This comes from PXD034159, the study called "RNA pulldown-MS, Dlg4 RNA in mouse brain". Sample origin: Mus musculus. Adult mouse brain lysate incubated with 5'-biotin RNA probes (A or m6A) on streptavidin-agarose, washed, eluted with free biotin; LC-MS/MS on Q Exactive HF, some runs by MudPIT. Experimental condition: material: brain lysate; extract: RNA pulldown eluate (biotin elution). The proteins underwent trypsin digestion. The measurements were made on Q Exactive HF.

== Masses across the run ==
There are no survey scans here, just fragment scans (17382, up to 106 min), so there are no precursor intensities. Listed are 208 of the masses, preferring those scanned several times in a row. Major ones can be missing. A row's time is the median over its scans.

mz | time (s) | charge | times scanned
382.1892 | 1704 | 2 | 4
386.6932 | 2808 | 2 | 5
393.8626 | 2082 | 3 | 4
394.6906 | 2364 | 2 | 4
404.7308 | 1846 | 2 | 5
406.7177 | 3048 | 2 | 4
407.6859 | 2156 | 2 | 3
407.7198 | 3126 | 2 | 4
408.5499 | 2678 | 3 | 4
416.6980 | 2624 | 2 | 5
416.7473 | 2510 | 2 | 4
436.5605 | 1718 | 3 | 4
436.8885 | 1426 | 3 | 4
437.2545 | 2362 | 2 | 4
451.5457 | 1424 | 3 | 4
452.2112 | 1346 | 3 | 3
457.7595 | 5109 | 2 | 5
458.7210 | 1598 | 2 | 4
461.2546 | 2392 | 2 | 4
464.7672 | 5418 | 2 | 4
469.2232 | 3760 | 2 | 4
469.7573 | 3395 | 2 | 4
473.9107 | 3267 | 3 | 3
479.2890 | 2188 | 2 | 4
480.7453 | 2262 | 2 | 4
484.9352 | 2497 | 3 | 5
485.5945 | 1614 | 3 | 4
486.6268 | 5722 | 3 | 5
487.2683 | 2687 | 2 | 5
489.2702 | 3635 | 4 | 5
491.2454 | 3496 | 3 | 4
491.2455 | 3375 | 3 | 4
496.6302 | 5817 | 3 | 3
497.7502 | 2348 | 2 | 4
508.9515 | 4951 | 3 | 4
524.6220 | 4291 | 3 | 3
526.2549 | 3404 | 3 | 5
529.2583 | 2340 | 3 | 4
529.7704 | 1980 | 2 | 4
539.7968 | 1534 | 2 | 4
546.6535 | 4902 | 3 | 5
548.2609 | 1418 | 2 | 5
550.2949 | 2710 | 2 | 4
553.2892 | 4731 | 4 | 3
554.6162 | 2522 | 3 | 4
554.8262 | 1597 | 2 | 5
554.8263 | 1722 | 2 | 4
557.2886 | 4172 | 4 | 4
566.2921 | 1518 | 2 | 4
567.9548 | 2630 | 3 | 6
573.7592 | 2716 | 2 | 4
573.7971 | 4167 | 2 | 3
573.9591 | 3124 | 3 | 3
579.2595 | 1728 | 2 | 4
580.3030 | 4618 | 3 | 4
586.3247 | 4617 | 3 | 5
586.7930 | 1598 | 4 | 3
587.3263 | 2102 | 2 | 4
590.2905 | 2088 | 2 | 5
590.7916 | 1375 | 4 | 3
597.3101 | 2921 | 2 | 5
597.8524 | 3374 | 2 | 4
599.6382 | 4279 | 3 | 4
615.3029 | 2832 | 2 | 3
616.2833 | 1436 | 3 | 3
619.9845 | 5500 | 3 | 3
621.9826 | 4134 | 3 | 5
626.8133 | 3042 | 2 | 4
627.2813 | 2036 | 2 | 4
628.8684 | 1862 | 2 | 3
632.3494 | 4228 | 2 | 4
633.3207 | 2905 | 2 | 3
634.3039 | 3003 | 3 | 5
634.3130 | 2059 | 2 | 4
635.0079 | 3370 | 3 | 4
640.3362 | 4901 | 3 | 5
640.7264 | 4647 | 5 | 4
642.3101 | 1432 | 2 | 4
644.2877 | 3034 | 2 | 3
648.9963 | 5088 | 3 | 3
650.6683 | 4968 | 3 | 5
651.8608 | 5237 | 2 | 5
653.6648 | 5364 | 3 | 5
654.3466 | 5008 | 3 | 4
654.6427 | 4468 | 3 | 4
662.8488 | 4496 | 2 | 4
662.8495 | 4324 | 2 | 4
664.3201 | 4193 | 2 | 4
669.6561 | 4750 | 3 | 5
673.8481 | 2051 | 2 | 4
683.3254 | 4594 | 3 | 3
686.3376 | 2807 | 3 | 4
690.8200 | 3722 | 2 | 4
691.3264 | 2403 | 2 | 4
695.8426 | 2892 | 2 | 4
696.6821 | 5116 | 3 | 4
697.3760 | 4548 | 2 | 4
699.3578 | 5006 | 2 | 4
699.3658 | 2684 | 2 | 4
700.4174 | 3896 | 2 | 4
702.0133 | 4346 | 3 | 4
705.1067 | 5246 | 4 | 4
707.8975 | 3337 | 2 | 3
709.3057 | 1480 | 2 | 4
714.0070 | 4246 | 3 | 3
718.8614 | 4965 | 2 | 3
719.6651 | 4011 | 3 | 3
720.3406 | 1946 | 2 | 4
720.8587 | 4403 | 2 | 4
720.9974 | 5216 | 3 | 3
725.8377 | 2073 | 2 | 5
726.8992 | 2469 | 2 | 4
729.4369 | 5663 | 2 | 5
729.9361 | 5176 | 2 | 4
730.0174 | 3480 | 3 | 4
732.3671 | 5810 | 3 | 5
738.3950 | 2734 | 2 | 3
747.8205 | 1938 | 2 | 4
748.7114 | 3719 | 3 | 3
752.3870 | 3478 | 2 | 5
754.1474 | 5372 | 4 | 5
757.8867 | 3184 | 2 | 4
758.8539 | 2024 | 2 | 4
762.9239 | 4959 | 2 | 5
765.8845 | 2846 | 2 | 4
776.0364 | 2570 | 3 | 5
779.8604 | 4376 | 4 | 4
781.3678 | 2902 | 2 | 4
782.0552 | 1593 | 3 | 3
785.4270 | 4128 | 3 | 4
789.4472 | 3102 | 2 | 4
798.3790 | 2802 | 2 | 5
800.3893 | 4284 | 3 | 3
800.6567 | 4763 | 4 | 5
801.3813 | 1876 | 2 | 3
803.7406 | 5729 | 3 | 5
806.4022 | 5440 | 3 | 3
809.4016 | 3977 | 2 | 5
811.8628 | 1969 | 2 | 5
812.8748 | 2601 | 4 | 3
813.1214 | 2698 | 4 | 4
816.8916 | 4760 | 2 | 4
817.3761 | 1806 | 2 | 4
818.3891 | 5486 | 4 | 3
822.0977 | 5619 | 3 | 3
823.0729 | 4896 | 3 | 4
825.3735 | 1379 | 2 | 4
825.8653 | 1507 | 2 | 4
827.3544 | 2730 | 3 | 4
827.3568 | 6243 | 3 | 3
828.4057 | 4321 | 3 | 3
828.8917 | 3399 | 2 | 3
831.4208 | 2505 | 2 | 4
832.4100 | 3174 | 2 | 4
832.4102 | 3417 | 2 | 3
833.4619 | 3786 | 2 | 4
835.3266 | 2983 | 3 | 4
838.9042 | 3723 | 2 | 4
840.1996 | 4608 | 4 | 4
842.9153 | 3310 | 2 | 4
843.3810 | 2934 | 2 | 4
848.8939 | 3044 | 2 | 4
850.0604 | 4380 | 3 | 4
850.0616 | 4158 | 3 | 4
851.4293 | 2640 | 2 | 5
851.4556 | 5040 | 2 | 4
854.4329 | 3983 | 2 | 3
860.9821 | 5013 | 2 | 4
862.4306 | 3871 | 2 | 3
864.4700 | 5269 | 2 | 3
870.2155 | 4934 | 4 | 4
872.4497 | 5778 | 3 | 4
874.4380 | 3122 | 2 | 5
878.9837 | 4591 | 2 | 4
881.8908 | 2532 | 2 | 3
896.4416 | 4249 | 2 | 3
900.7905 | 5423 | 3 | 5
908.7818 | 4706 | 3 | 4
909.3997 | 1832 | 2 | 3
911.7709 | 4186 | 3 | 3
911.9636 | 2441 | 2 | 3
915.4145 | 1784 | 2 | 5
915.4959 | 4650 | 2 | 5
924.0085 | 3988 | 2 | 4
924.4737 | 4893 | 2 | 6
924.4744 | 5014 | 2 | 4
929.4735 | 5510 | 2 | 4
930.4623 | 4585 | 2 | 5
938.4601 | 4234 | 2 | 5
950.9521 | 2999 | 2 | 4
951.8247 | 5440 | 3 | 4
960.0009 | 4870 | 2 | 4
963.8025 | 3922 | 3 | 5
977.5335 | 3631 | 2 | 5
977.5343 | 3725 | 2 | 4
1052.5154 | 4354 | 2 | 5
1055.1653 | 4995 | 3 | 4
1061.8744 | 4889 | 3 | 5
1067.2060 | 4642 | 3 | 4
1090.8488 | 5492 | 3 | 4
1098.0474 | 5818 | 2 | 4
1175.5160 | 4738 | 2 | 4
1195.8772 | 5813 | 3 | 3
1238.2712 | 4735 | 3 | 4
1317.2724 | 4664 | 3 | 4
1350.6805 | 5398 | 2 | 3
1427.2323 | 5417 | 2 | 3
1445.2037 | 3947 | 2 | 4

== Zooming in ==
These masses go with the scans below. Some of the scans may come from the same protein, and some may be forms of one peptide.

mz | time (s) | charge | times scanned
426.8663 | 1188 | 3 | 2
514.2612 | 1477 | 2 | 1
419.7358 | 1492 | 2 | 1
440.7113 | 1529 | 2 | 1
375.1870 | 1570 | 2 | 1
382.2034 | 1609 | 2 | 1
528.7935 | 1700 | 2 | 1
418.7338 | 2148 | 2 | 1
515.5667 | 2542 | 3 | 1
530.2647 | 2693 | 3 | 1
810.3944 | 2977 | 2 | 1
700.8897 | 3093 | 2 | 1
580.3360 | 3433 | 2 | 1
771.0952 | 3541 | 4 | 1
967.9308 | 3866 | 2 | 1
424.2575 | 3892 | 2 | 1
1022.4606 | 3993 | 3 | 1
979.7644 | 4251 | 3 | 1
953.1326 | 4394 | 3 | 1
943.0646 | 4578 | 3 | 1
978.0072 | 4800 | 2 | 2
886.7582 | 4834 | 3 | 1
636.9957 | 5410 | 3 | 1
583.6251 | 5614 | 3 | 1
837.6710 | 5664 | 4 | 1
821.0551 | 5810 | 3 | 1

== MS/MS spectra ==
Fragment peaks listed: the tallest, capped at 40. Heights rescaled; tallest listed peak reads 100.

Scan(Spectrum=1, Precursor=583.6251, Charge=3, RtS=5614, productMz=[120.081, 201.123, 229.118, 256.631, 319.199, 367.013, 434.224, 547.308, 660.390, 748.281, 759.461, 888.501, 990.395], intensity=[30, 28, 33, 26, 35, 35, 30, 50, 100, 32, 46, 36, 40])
Best match: DKEEDMLEVLLDATK [0.99]
From: Tenascin-R (Tnr, Q8BYI9)
Explained peaks: 319.20: y3 +ATK; 434.22: y4 +D; 547.31: y5 +L; 660.39: y6 +L; 759.46: y7 +V; 888.50: y8 +E; 748.28: b6; 201.12: int. EV-CO; 229.12: int. EV

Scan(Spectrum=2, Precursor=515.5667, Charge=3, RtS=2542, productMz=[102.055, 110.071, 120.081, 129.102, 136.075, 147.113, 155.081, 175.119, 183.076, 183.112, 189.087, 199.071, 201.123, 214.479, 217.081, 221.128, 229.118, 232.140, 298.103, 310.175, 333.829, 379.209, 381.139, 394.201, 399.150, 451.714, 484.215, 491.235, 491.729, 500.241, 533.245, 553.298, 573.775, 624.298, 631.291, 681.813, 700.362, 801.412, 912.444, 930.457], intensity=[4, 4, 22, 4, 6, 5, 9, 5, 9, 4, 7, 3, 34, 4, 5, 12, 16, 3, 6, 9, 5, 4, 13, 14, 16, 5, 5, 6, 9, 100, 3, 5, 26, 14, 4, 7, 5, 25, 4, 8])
Best match: (pyro)-QADTFPDRDHFGR [0.99]
From: Methylcrotonoyl-CoA carboxylase beta chain, mitochondrial (Mccc2, Q3ULD5)
Explained peaks: 175.12: y1 +R; 232.14: y2 +G; 379.21: y3 +F; 631.29: y5 +DH; 394.20: y6++ +R; 451.71: y7++ +D; 500.24: y8++ +P; 573.78: y9++ +F; 624.30: y10++ +T; 681.81: y11++ +D; 183.08: b2 +(pyro)-QA; 298.10: b3 +D; 399.15: b4 +T; 491.24: y8-H2O++; 491.73: y8-NH3++; 381.14: b4-H2O; 155.08: a2; 189.09: int. DT-CO; 199.07: int. DT-H2O; 217.08: int. DT; 484.22: int. PDRD; 110.07: immonium H; 120.08: immonium F
Apparently also in the isolation window: VETFSGVYK, 2+, precursor 515.26. Ions: 147.11: y1; 229.12: b2; 310.18: y2; 553.30: y5; 700.36: y6; 801.41: y7; 930.46: y8

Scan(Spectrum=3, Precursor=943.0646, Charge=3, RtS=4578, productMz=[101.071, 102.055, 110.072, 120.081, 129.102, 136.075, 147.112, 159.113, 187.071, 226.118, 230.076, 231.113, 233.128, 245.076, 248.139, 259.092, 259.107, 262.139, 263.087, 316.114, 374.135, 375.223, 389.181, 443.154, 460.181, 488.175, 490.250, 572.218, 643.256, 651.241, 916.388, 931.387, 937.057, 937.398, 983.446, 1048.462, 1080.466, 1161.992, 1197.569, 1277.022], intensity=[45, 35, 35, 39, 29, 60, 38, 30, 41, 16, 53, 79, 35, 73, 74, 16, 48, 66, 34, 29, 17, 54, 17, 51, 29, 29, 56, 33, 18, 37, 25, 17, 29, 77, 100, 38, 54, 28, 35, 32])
Best match: QFDNYGEEFTM(ox)HDTIGC(cam)YLDIDK [0.90]
From: ATP-dependent RNA helicase DDX1 (Ddx1, Q91VR5)
Explained peaks: 147.11: y1 +K; 262.14: y2 +D; 375.22: y3 +I; 490.25: y4 +D; 983.45: y8; 1197.57: y10 +TI; 1080.47: y18++; 1161.99: y19++ +Y; 129.10: y1-H2O; 1048.46: y18-CH4SO++; 259.11: b2-NH3; 374.14: b3-NH3; 488.18: b4-NH3; 651.24: b5-NH3; 101.07: a1; 248.14: a2; 937.06: parent-H2O+++; 937.40: parent-NH3+++; 187.07: int. GE; 230.08: int. DN; 259.09: int. EE; 316.11: int. GEE; 102.06: immonium E; 110.07: immonium H; 120.08: immonium F; 136.08: immonium Y

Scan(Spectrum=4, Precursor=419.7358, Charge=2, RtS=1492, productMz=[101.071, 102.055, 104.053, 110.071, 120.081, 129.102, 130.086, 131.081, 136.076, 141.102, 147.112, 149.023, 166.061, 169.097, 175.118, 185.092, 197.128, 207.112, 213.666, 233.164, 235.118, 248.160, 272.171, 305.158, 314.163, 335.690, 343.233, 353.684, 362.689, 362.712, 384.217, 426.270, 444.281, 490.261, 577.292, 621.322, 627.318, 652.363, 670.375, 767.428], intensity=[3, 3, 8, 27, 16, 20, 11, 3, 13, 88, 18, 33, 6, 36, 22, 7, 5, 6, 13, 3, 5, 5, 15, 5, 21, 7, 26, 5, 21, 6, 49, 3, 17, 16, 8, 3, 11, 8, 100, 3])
Best match: APPETPVK [0.99]
From: RNA-binding protein 45 (Rbm45, Q8BHN5)
Explained peaks: 147.11: y1 +K; 343.23: y3 +PV; 444.28: y4 +T; 670.38: y6 +PE; 335.69: y6++; 767.43: y7 +P; 384.22: y7++; 169.10: b2 +AP; 129.10: y1-H2O; 130.09: y1-NH3; 426.27: y4-H2O; 652.36: y6-H2O; 141.10: a2; 197.13: int. PV; 621.32: int. PPETPV; 102.06: immonium E

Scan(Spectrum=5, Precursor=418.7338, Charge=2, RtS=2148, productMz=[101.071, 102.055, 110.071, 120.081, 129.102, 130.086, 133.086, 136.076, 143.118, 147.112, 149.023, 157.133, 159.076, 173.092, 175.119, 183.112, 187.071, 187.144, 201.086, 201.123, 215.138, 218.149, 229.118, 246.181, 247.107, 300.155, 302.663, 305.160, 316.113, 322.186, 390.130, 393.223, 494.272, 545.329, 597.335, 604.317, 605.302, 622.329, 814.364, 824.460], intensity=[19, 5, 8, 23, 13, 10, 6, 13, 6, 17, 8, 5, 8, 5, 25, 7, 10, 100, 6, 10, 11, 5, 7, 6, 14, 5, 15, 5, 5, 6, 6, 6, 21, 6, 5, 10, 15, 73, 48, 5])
Best match: TIQTAFR [0.99]
From: IQ motif and SEC7 domain-containing protein 1 (Iqsec1, Q8R0S2) (or a close relative)
Explained peaks: 175.12: y1 +R; 322.19: y2 +F; 393.22: y3 +A; 494.27: y4 +T; 622.33: y5 +Q; 215.14: b2 +TI; 305.16: y2-NH3; 604.32: y5-H2O; 605.30: y5-NH3; 302.66: y5-H2O++; 187.14: a2; 173.09: int. TA; 101.07: immonium Q; 120.08: immonium F

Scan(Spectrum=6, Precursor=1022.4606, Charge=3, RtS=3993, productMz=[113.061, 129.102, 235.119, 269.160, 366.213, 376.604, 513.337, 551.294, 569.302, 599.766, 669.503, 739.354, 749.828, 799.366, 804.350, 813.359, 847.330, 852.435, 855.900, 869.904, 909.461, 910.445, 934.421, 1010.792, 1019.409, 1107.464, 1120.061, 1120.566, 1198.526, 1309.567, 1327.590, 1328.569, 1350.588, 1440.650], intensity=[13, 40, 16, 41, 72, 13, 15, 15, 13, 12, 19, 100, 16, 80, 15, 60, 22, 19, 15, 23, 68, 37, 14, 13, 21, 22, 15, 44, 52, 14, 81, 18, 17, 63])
Best match: KSEEEEDATKDTYVIEC(cam)EGIGMANPHL [0.90]
From: RNA 3'-terminal phosphate cyclase (RtcA, Q9D7H3)
Explained peaks: 269.16: y2 +HL; 366.21: y3 +P; 551.29: y5 +AN; 739.35: y7 +GM; 852.44: y8 +I; 909.46: y9 +G; 1198.53: y11 +C(cam)E; 599.77: y11++; 1327.59: y12 +E; 1440.65: y13 +I; 847.33: b7; 1019.41: b9 +AT; 813.36: b14++; 869.90: b15++ +I; 934.42: b16++ +E; 1107.46: b19++ +C(cam)EG; 1350.59: b24++; 1309.57: y12-H2O; 804.35: b14-H2O++; 235.12: int. PH

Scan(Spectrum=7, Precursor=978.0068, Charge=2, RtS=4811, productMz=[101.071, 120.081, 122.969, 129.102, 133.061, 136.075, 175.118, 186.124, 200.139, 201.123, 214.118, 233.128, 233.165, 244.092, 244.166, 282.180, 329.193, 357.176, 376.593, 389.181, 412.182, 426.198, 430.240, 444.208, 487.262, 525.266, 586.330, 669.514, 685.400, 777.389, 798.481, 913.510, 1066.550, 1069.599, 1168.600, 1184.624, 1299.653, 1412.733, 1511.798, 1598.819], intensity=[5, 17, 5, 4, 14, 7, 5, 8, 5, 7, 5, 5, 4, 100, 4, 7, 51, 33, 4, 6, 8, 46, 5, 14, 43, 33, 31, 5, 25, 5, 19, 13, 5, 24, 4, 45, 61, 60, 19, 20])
Best match: DQLSVLDN(deam)GVDIVVGTPGR [0.99]
From: ATP-dependent RNA helicase DDX1 (Ddx1, Q91VR5)
Explained peaks: 175.12: y1 +R; 329.19: y3 +PG; 430.24: y4 +T; 487.26: y5 +G; 586.33: y6 +V; 685.40: y7 +V; 798.48: y8 +I; 913.51: y9 +D; 1069.60: y11 +GV; 1184.62: y12 +N(deam); 1299.65: y13 +D; 1412.73: y14 +L; 1511.80: y15 +V; 244.09: b2 +DQ; 357.18: b3 +L; 444.21: b4 +S; 426.20: b4-H2O; 525.27: b5-H2O; 201.12: int. LS; 101.07: immonium Q

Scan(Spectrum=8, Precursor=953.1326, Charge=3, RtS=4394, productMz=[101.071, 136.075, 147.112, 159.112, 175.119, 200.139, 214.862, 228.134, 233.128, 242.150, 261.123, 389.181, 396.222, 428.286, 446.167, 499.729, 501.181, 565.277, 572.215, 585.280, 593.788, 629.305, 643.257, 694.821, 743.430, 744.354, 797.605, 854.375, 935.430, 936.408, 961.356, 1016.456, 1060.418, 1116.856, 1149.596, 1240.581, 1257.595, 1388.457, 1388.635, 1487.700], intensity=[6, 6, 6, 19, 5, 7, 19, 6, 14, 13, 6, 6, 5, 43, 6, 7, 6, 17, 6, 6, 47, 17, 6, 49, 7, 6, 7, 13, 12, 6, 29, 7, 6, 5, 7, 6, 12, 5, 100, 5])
Best match: QVSVTNDGSQLGALVPSEC(cam)GDLSDPALK [0.90]
From: IQ motif and SEC7 domain-containing protein 1 (Iqsec1, Q8R0S2)
Explained peaks: 147.11: y1 +K; 428.29: y4 +PAL; 743.43: y7 +LSD; 1388.64: y13; 694.82: y13++; 1487.70: y14 +V; 228.13: b2 +QV; 744.35: b7; 1016.46: b10 +GSQ; 1257.60: b13 +LGA; 396.22: b4-H2O; 1240.58: b13-NH3; 101.07: a1; 200.14: a2; 242.15: int. QL; 446.17: int. C(cam)GDL

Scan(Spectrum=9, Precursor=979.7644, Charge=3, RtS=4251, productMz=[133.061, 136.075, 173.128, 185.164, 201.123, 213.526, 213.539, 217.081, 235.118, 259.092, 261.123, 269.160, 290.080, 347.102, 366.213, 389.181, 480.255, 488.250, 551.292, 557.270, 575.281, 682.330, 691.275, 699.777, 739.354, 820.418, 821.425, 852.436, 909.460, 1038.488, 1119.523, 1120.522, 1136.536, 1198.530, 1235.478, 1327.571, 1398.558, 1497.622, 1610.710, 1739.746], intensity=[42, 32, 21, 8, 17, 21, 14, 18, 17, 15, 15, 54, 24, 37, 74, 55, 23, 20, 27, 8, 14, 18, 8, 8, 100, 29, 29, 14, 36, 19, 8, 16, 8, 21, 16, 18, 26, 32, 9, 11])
Compared with scan 6, this peptide measures about 128.09 Da lighter. Shared peaks include scan 6's y2, y3, y5, y7, y8, y9, y11 and y12.
Best match: SEEEEDATKDTYVIEC(cam)EGIGMANPHL [0.99]
From: RNA 3'-terminal phosphate cyclase (RtcA, Q9D7H3)
Explained peaks: 269.16: y2 +HL; 366.21: y3 +P; 480.26: y4 +N; 551.29: y5 +A; 682.33: y6 +M; 739.35: y7 +G; 852.44: y8 +I; 909.46: y9 +G; 1198.53: y11 +C(cam)E; 1327.57: y12 +E; 217.08: b2 +SE; 1235.48: b11; 1398.56: b12 +Y; 699.78: b12++; 1497.62: b13 +V; 1610.71: b14 +I; 1739.75: b15 +E; 235.12: int. PH; 259.09: int. EE; 290.08: int. EC(cam); 347.10: int. C(cam)EG; 136.08: immonium Y

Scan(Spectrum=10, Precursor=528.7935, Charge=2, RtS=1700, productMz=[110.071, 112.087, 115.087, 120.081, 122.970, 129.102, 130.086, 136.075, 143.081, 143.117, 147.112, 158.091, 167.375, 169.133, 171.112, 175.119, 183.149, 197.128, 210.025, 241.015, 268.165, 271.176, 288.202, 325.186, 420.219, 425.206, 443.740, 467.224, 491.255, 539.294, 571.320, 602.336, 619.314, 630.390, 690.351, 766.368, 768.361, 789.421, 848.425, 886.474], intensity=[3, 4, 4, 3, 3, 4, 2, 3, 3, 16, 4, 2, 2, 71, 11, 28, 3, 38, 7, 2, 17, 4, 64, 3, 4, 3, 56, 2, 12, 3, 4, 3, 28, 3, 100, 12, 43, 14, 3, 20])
Best match: AVPVAGAASASR [0.99]
From: VPS10 domain-containing receptor SorCS2 (Sorcs2, Q9EPR5)
Explained peaks: 175.12: y1 +R; 420.22: y4 +SAS; 491.26: y5 +A; 619.31: y7 +GA; 690.35: y8 +A; 789.42: y9 +V; 886.47: y10 +P; 443.74: y10++; 171.11: b2 +AV; 268.17: b3 +P; 158.09: y1-NH3; 143.12: a2; 115.09: int. AA-CO; 143.08: int. AA; 169.13: int. VP-CO; 197.13: int. VP; 325.19: int. PVAG; 112.09: immonium R-NH3

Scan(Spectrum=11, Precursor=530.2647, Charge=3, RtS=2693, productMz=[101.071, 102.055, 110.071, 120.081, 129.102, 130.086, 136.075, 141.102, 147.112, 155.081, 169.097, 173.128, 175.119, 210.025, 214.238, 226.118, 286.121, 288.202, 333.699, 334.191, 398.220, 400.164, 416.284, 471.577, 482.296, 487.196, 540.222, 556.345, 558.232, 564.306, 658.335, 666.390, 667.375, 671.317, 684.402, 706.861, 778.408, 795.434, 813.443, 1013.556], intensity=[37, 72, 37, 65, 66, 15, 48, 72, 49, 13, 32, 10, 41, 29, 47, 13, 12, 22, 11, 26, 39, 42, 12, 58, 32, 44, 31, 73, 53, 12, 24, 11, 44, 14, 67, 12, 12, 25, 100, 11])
Best match: TVLQQQPIPM(ox)M(ox)DR [0.30] or EEIGEGNAARPSVMK via the M+1 peak [0.05]
From: Cone cGMP-specific 3',5'-cyclic phosphodiesterase subunit alpha' (Pde6c, Q91ZQ1), if the peptide is right
Explained peaks (top candidate): 175.12: y1 +R; 795.43: b7; 778.41: b7-NH3; 173.13: a2; 101.07: immonium Q

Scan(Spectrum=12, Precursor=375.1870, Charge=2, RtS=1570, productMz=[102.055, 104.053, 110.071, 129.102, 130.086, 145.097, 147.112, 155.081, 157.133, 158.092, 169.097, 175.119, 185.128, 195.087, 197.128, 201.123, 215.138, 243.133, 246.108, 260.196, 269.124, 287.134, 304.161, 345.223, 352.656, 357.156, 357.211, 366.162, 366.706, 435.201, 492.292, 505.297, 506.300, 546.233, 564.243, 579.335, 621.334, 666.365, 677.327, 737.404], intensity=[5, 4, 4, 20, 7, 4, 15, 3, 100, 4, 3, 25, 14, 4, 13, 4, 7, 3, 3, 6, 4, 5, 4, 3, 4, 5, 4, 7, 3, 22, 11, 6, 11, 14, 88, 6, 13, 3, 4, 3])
Best match: TLEDSGK [0.35]
From: Zinc finger protein 469 (Zfp469, A0A571BEL3), if the peptide is right
Explained peaks: 147.11: y1 +K; 215.14: b2 +TL; 546.23: b5 +EDS; 129.10: y1-H2O; 130.09: y1-NH3; 195.09: y4-NH3++; 197.13: b2-H2O; 102.06: immonium E

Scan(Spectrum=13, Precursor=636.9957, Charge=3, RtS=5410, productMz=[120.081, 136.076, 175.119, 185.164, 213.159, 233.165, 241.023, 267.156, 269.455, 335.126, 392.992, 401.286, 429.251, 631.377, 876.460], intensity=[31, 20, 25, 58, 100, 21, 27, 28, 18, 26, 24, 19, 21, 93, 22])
Best match: IVVSFLDDGSNMTELIR [0.90]
From: RNA-binding protein 45 (Rbm45, Q8BHN5)
Explained peaks: 175.12: y1 +R; 401.29: y3 +LI; 631.38: y5 +TE; 876.46: y7 +NM; 213.16: b2 +IV; 185.16: a2; 120.08: immonium F

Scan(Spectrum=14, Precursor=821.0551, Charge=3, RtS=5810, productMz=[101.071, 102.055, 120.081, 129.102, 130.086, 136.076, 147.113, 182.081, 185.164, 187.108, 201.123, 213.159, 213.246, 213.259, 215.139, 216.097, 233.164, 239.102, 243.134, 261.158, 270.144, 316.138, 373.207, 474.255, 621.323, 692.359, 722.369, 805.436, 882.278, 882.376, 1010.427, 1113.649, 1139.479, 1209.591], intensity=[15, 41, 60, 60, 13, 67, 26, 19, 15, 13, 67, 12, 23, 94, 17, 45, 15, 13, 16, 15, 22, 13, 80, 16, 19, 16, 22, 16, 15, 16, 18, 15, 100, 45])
Best match: DLC(cam)GGHLEGAEIGSTEITFTPEK [0.90]
From: RNA 3'-terminal phosphate cyclase (RtcA, Q9D7H3)
Explained peaks: 147.11: y1 +K; 373.21: y3 +PE; 187.11: y3++; 474.26: y4 +T; 621.32: y5 +F; 722.37: y6 +T; 1209.59: y11; 882.38: b8; 1010.43: b10 +GA; 1139.48: b11 +E; 129.10: y1-H2O; 130.09: y1-NH3; 201.12: a2; 215.14: int. IT; 243.13: int. LE; 102.06: immonium E; 120.08: immonium F

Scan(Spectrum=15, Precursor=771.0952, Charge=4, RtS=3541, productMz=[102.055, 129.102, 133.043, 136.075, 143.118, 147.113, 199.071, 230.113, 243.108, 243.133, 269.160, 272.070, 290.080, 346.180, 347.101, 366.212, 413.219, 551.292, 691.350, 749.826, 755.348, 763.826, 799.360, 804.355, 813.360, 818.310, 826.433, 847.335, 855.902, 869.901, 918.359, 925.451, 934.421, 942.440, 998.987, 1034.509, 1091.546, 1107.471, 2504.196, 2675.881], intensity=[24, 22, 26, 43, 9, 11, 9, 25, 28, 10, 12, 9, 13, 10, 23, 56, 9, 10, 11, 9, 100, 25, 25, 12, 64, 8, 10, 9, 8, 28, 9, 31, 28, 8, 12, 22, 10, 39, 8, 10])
Against scan 6, this peptide measures about 15.99 Da heavier. The peaks in common include that scan's b7, b14++, b15++, b16++, b19++, y2, y3 and y5. Moved by the same mass: that scan's y7 to 755.35, y9 to 925.45.
Best match: KSEEEEDATKDTYVIEC(cam)EGIGM(ox)ANPHL [0.90]
From: RNA 3'-terminal phosphate cyclase (RtcA, Q9D7H3)
Explained peaks: 269.16: y2 +HL; 366.21: y3 +P; 551.29: y5 +AN; 755.35: y7 +GM(ox); 925.45: y9 +GI; 847.34: b7; 918.36: b8 +A; 763.83: b13++; 813.36: b14++ +V; 869.90: b15++ +I; 934.42: b16++ +E; 1107.47: b19++ +C(cam)EG; 691.35: y7-CH4SO; 804.36: b14-H2O++; 243.13: int. IE; 272.07: int. EC(cam)-H2O; 290.08: int. EC(cam); 347.10: int. C(cam)EG; 102.06: immonium E; 133.04: immonium C(cam); 136.08: immonium Y

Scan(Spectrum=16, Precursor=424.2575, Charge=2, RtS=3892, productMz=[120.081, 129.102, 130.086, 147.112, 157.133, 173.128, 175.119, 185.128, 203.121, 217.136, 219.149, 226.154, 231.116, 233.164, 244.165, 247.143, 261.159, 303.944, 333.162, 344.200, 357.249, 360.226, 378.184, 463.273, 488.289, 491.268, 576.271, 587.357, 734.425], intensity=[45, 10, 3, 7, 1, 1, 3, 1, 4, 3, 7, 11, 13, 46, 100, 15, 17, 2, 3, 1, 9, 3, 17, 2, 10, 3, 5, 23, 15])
Best match: IFVMIPK [0.99]
From: RNA-binding protein 45 (Rbm45, Q8BHN5)
Explained peaks: 147.11: y1 +K; 244.17: y2 +P; 357.25: y3 +I; 488.29: y4 +M; 587.36: y5 +V; 734.43: y6 +F; 261.16: b2 +IF; 360.23: b3 +V; 491.27: b4 +M; 129.10: y1-H2O; 130.09: y1-NH3; 226.15: y2-H2O; 233.16: a2; 463.27: a4; 203.12: int. VM-CO; 219.15: int. FV-CO; 231.12: int. VM; 247.14: int. FV; 344.20: int. VMI; 378.18: int. FVM; 120.08: immonium F

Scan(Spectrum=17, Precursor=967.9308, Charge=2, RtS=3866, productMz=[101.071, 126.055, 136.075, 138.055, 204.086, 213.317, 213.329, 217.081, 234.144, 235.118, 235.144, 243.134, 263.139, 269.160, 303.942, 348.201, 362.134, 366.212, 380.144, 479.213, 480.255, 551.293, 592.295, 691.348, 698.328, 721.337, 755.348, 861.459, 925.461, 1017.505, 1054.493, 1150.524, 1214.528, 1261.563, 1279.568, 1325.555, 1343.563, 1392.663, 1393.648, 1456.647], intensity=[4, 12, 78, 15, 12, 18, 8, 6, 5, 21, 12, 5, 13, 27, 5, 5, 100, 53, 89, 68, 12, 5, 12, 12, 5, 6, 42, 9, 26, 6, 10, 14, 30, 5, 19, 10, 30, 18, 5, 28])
Relative to scan 15, the neutral mass is about 1146.50 Da lighter. The peaks in common include that scan's y2, y3, y5, y7 and y9.
Best match: DTYVIEC(cam)EGIGM(ox)ANPHL [0.99]
From: RNA 3'-terminal phosphate cyclase (RtcA, Q9D7H3)
Explained peaks: 269.16: y2 +HL; 366.21: y3 +P; 480.26: y4 +N; 551.29: y5 +A; 698.33: y6 +M(ox); 755.35: y7 +G; 925.46: y9 +GI; 1054.49: y10 +E; 1214.53: y11 +C(cam); 1343.56: y12 +E; 1456.65: y13 +I; 217.08: b2 +DT; 380.14: b3 +Y; 479.21: b4 +V; 592.30: b5 +I; 721.34: b6 +E; 348.20: y3-H2O; 691.35: y7-CH4SO; 861.46: y9-CH4SO; 1150.52: y11-CH4SO; 1279.57: y12-CH4SO; 1325.56: y12-H2O; 362.13: b3-H2O; 235.12: int. PH; 235.14: int. YV-CO; 243.13: int. IE; 263.14: int. YV; 136.08: immonium Y

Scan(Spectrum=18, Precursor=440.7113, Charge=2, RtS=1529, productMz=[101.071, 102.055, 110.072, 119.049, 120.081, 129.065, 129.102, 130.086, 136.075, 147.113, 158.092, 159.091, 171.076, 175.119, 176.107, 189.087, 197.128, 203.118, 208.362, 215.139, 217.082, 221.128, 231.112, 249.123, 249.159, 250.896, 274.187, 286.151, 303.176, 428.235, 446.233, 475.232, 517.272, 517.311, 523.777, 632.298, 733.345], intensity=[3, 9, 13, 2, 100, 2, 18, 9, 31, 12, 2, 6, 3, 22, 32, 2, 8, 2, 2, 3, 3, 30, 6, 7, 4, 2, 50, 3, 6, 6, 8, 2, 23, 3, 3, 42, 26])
Best match: FTDAGDVR [0.99]
From: VPS10 domain-containing receptor SorCS2 (Sorcs2, Q9EPR5)
Explained peaks: 175.12: y1 +R; 274.19: y2 +V; 446.23: y4 +GD; 517.27: y5 +A; 632.30: y6 +D; 733.35: y7 +T; 249.12: b2 +FT; 158.09: y1-NH3; 231.11: b2-H2O; 221.13: a2; 101.07: int. AG-CO; 129.07: int. AG; 189.09: int. TD-CO; 217.08: int. TD; 120.08: immonium F

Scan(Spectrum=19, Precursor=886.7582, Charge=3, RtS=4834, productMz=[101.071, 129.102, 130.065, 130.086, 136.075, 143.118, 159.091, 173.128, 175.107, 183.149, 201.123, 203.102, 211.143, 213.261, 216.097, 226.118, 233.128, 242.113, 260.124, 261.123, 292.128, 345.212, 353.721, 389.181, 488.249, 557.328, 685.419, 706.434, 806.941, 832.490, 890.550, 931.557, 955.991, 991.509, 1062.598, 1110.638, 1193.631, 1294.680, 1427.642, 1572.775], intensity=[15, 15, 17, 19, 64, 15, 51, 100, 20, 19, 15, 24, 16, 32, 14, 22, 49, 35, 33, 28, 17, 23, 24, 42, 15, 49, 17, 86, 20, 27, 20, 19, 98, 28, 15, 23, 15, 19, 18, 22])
Best match: GGTNAEM(ox)APQIDYTMMVFKPIAEK [0.90]
From: RNA 3'-terminal phosphate cyclase (RtcA, Q9D7H3)
Explained peaks: 557.33: y5; 685.42: y6 +K; 832.49: y7 +F; 931.56: y8 +V; 1062.60: y9 +M; 1193.63: y10 +M; 1294.68: y11 +T; 1572.78: y13 +DY; 955.99: y16++ +PQI; 991.51: y17++ +A; 216.10: b3 +GGT; 129.10: y1-H2O; 130.09: y1-NH3; 101.07: immonium Q; 136.08: immonium Y

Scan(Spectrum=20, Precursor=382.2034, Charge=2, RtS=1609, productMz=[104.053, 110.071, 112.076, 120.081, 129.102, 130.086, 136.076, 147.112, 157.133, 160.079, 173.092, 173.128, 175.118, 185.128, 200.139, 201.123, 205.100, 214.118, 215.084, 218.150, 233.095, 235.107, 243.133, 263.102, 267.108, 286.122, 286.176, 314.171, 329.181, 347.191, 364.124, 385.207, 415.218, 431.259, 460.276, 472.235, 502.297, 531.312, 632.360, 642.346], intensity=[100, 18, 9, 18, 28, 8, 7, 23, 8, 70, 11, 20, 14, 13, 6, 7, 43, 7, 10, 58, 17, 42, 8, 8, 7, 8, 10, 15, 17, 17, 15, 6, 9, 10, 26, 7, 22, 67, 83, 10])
Best match: MTALEAK [0.99]
From: Lupus La protein homolog (Ssb, P32067)
Explained peaks: 147.11: y1 +K; 218.15: y2 +A; 347.19: y3 +E; 460.28: y4 +L; 531.31: y5 +A; 632.36: y6 +T; 233.10: b2 +MT; 129.10: y1-H2O; 130.09: y1-NH3; 200.14: y2-H2O; 201.12: y2-NH3; 329.18: y3-H2O; 215.08: b2-H2O; 286.12: b3-H2O; 205.10: a2; 157.13: int. AL-CO; 173.09: int. TA; 185.13: int. AL; 243.13: int. LE; 286.18: int. TAL; 314.17: int. ALE; 385.21: int. ALEA; 415.22: int. TALE; 104.05: immonium M

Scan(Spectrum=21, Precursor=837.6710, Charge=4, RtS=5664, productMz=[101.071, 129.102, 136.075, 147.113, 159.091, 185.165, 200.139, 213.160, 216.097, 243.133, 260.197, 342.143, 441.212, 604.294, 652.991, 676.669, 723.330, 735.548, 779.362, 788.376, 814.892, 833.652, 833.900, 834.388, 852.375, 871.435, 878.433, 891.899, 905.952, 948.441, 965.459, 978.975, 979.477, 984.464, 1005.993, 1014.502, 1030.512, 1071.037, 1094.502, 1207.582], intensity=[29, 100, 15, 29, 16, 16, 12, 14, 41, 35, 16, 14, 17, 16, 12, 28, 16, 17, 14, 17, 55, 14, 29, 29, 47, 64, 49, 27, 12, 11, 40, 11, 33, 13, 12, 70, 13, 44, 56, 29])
Best match: unassigned

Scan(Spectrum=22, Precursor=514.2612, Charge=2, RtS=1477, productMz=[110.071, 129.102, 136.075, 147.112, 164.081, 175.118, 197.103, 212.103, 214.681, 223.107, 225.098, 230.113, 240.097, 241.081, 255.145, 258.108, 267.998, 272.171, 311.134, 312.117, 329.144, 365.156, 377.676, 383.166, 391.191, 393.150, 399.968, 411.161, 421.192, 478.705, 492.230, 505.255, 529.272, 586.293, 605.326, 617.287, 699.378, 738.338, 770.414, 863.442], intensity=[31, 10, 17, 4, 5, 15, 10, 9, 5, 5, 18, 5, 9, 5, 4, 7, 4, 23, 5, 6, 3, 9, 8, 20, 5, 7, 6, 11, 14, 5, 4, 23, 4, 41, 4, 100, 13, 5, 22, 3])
Best match: QEALGQEPR [0.99]
From: RNA-binding protein 45 (Rbm45, Q8BHN5)
Explained peaks: 175.12: y1 +R; 272.17: y2 +P; 529.27: y4 +QE; 586.29: y5 +G; 699.38: y6 +L; 770.41: y7 +A; 258.11: b2 +QE; 329.14: b3 +A; 255.15: y2-NH3; 240.10: b2-H2O; 241.08: b2-NH3; 311.13: b3-H2O; 312.12: b3-NH3; 738.34: b7-H2O; 230.11: a2; 505.26: parent-H2O++

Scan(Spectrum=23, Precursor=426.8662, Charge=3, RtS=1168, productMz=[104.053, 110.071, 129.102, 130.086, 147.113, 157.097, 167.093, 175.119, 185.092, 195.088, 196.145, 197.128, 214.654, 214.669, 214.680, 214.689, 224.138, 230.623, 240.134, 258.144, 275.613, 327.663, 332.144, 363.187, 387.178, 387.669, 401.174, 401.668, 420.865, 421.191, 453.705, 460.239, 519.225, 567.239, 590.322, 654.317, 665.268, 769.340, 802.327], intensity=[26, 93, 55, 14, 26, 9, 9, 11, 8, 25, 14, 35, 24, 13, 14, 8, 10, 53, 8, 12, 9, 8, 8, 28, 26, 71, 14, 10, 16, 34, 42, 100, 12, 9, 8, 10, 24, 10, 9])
Best match: QLMHN(deam)GHPSEK [0.99]
From: Spectrin beta chain, non-erythrocytic 1 (Sptbn1, Q62261)
Explained peaks: 147.11: y1 +K; 363.19: y3 +SE; 460.24: y4 +P; 230.62: y4++; 654.32: y6 +GH; 327.66: y6++; 769.34: y7 +N(deam); 453.71: y8++ +H; 519.23: y9++ +M; 129.10: y1-H2O; 130.09: y1-NH3; 258.14: y2-H2O; 224.14: b2-H2O; 665.27: b6-NH3; 802.33: b7-NH3; 401.17: b7-H2O++; 401.67: b7-NH3++; 420.87: parent-H2O+++; 421.19: parent-NH3+++; 157.10: int. PS-CO; 167.09: int. GH-CO; 185.09: int. PS; 195.09: int. GH; 104.05: immonium M; 110.07: immonium H

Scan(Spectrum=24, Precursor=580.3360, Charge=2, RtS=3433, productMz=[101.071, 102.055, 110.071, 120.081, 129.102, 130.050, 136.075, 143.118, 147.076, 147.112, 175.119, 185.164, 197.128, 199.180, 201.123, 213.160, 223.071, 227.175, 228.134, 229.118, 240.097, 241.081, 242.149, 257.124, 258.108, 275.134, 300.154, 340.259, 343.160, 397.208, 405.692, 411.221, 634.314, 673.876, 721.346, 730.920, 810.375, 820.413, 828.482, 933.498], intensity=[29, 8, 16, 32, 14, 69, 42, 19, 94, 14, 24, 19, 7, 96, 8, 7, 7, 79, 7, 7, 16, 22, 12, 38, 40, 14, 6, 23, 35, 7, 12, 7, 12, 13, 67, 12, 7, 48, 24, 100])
Best match: IILVSSSLGDR [0.99]
From: VPS10 domain-containing receptor SorCS2 (Sorcs2, Q9EPR5)
Explained peaks: 175.12: y1 +R; 634.31: y6; 721.35: y7 +S; 820.41: y8 +V; 933.50: y9 +L; 227.18: b2 +II; 340.26: b3 +L; 199.18: a2; 185.16: int. LV-CO; 201.12: int. SL; 213.16: int. LV

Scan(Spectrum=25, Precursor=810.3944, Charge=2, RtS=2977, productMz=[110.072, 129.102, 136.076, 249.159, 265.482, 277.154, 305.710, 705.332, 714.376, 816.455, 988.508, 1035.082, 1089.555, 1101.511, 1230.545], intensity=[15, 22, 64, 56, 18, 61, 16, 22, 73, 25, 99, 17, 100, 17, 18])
Best match: YLLENSADPNIQDK [0.90]
From: Ankyrin repeat domain-containing protein 34B (Ankrd34b, Q3UUF8)
Explained peaks: 714.38: y6; 1101.51: y10; 1230.55: y11 +E; 277.15: b2 +YL; 129.10: y1-H2O; 249.16: a2; 136.08: immonium Y

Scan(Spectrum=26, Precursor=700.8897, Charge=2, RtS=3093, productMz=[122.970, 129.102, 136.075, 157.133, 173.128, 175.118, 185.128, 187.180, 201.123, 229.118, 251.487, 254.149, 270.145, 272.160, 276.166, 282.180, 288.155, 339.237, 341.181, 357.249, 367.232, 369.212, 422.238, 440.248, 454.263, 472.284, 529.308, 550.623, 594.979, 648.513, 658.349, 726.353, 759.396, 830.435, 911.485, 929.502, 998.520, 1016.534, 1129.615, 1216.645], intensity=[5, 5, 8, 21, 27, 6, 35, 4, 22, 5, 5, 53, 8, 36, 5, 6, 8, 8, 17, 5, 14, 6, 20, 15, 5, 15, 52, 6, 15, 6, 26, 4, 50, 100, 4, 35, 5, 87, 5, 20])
Best match: LASISVATEGPVTR [0.99]
From: Cortactin-binding protein 2 (Cttnbp2, B9EJA2)
Explained peaks: 175.12: y1 +R; 276.17: y2 +T; 529.31: y5 +GPV; 658.35: y6 +E; 759.40: y7 +T; 830.44: y8 +A; 1016.53: y10 +SV; 1129.62: y11 +I; 1216.65: y12 +S; 185.13: b2 +LA; 272.16: b3 +S; 998.52: y10-H2O; 254.15: b3-H2O; 367.23: b4-H2O; 454.26: b5-H2O; 911.49: b10-H2O; 157.13: a2; 173.13: int. SI-CO; 201.12: int. SI; 270.15: int. SIS-H2O; 288.16: int. SIS

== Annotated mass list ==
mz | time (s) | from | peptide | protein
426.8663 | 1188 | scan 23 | QLMHN(deam)GHPSEK | Sptbn1
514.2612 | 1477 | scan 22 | QEALGQEPR | Rbm45
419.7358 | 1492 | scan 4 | APPETPVK | Rbm45
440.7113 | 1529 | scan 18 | FTDAGDVR | Sorcs2
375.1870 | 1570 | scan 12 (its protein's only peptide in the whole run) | TLEDSGK (only a guess) | Zfp469, if the peptide is right (rests on one peptide)
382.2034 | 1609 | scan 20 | MTALEAK | Ssb
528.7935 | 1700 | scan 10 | AVPVAGAASASR | Sorcs2
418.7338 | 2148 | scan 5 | TIQTAFR | Iqsec1 (or a close relative)
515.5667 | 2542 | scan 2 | (pyro)-QADTFPDRDHFGR | Mccc2
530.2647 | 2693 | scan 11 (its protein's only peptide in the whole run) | TVLQQQPIPM(ox)M(ox)DR (only a guess) | Pde6c, if the peptide is right (rests on one peptide)
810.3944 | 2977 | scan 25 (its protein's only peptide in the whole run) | YLLENSADPNIQDK | Ankrd34b (rests on one peptide)
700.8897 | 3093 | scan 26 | LASISVATEGPVTR | Cttnbp2
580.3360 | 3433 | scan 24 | IILVSSSLGDR | Sorcs2
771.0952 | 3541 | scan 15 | KSEEEEDATKDTYVIEC(cam)EGIGM(ox)ANPHL | RtcA
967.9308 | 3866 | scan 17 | DTYVIEC(cam)EGIGM(ox)ANPHL | RtcA
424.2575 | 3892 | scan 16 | IFVMIPK | Rbm45
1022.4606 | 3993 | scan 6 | KSEEEEDATKDTYVIEC(cam)EGIGMANPHL | RtcA
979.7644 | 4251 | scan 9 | SEEEEDATKDTYVIEC(cam)EGIGMANPHL | RtcA
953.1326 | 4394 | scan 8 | QVSVTNDGSQLGALVPSEC(cam)GDLSDPALK | Iqsec1
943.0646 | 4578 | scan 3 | QFDNYGEEFTM(ox)HDTIGC(cam)YLDIDK | Ddx1
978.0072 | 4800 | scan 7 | DQLSVLDN(deam)GVDIVVGTPGR | Ddx1
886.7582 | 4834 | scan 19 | GGTNAEM(ox)APQIDYTMMVFKPIAEK | RtcA
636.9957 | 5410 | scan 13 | IVVSFLDDGSNMTELIR | Rbm45
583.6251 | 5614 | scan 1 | DKEEDMLEVLLDATK | Tnr
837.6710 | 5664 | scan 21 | no label | -
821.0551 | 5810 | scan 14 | DLC(cam)GGHLEGAEIGSTEITFTPEK | RtcA

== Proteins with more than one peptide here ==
- Scans 3 and 7: 2 peptides of ATP-dependent RNA helicase DDX1 (Ddx1, Q91VR5). These scans cover residues 178-200 and 331-349 of its 740 residues.
- Scans 4, 13, 16 and 22: 4 peptides of RNA-binding protein 45 (Rbm45, Q8BHN5). These scans cover residues 123-129, 210-218, 317-333 and 384-391 of its 476 residues.
- Scans 5 and 8: 2 peptides of IQ motif and SEC7 domain-containing protein 1 (Iqsec1, Q8R0S2). These scans cover residues 139-145 and 195-222 of its 961 residues. 1 of the peptides could also come from a close relative.
- Scans 6, 9, 14, 15, 17 and 19: 5 peptides of RNA 3'-terminal phosphate cyclase (RtcA, Q9D7H3). These scans cover residues 61-83, 123-146 and 340-366 of its 366 residues.
- Scans 10, 18 and 24: 3 peptides of VPS10 domain-containing receptor SorCS2 (Sorcs2, Q9EPR5). These scans cover residues 118-129, 217-227 and 928-935 of its 1159 residues.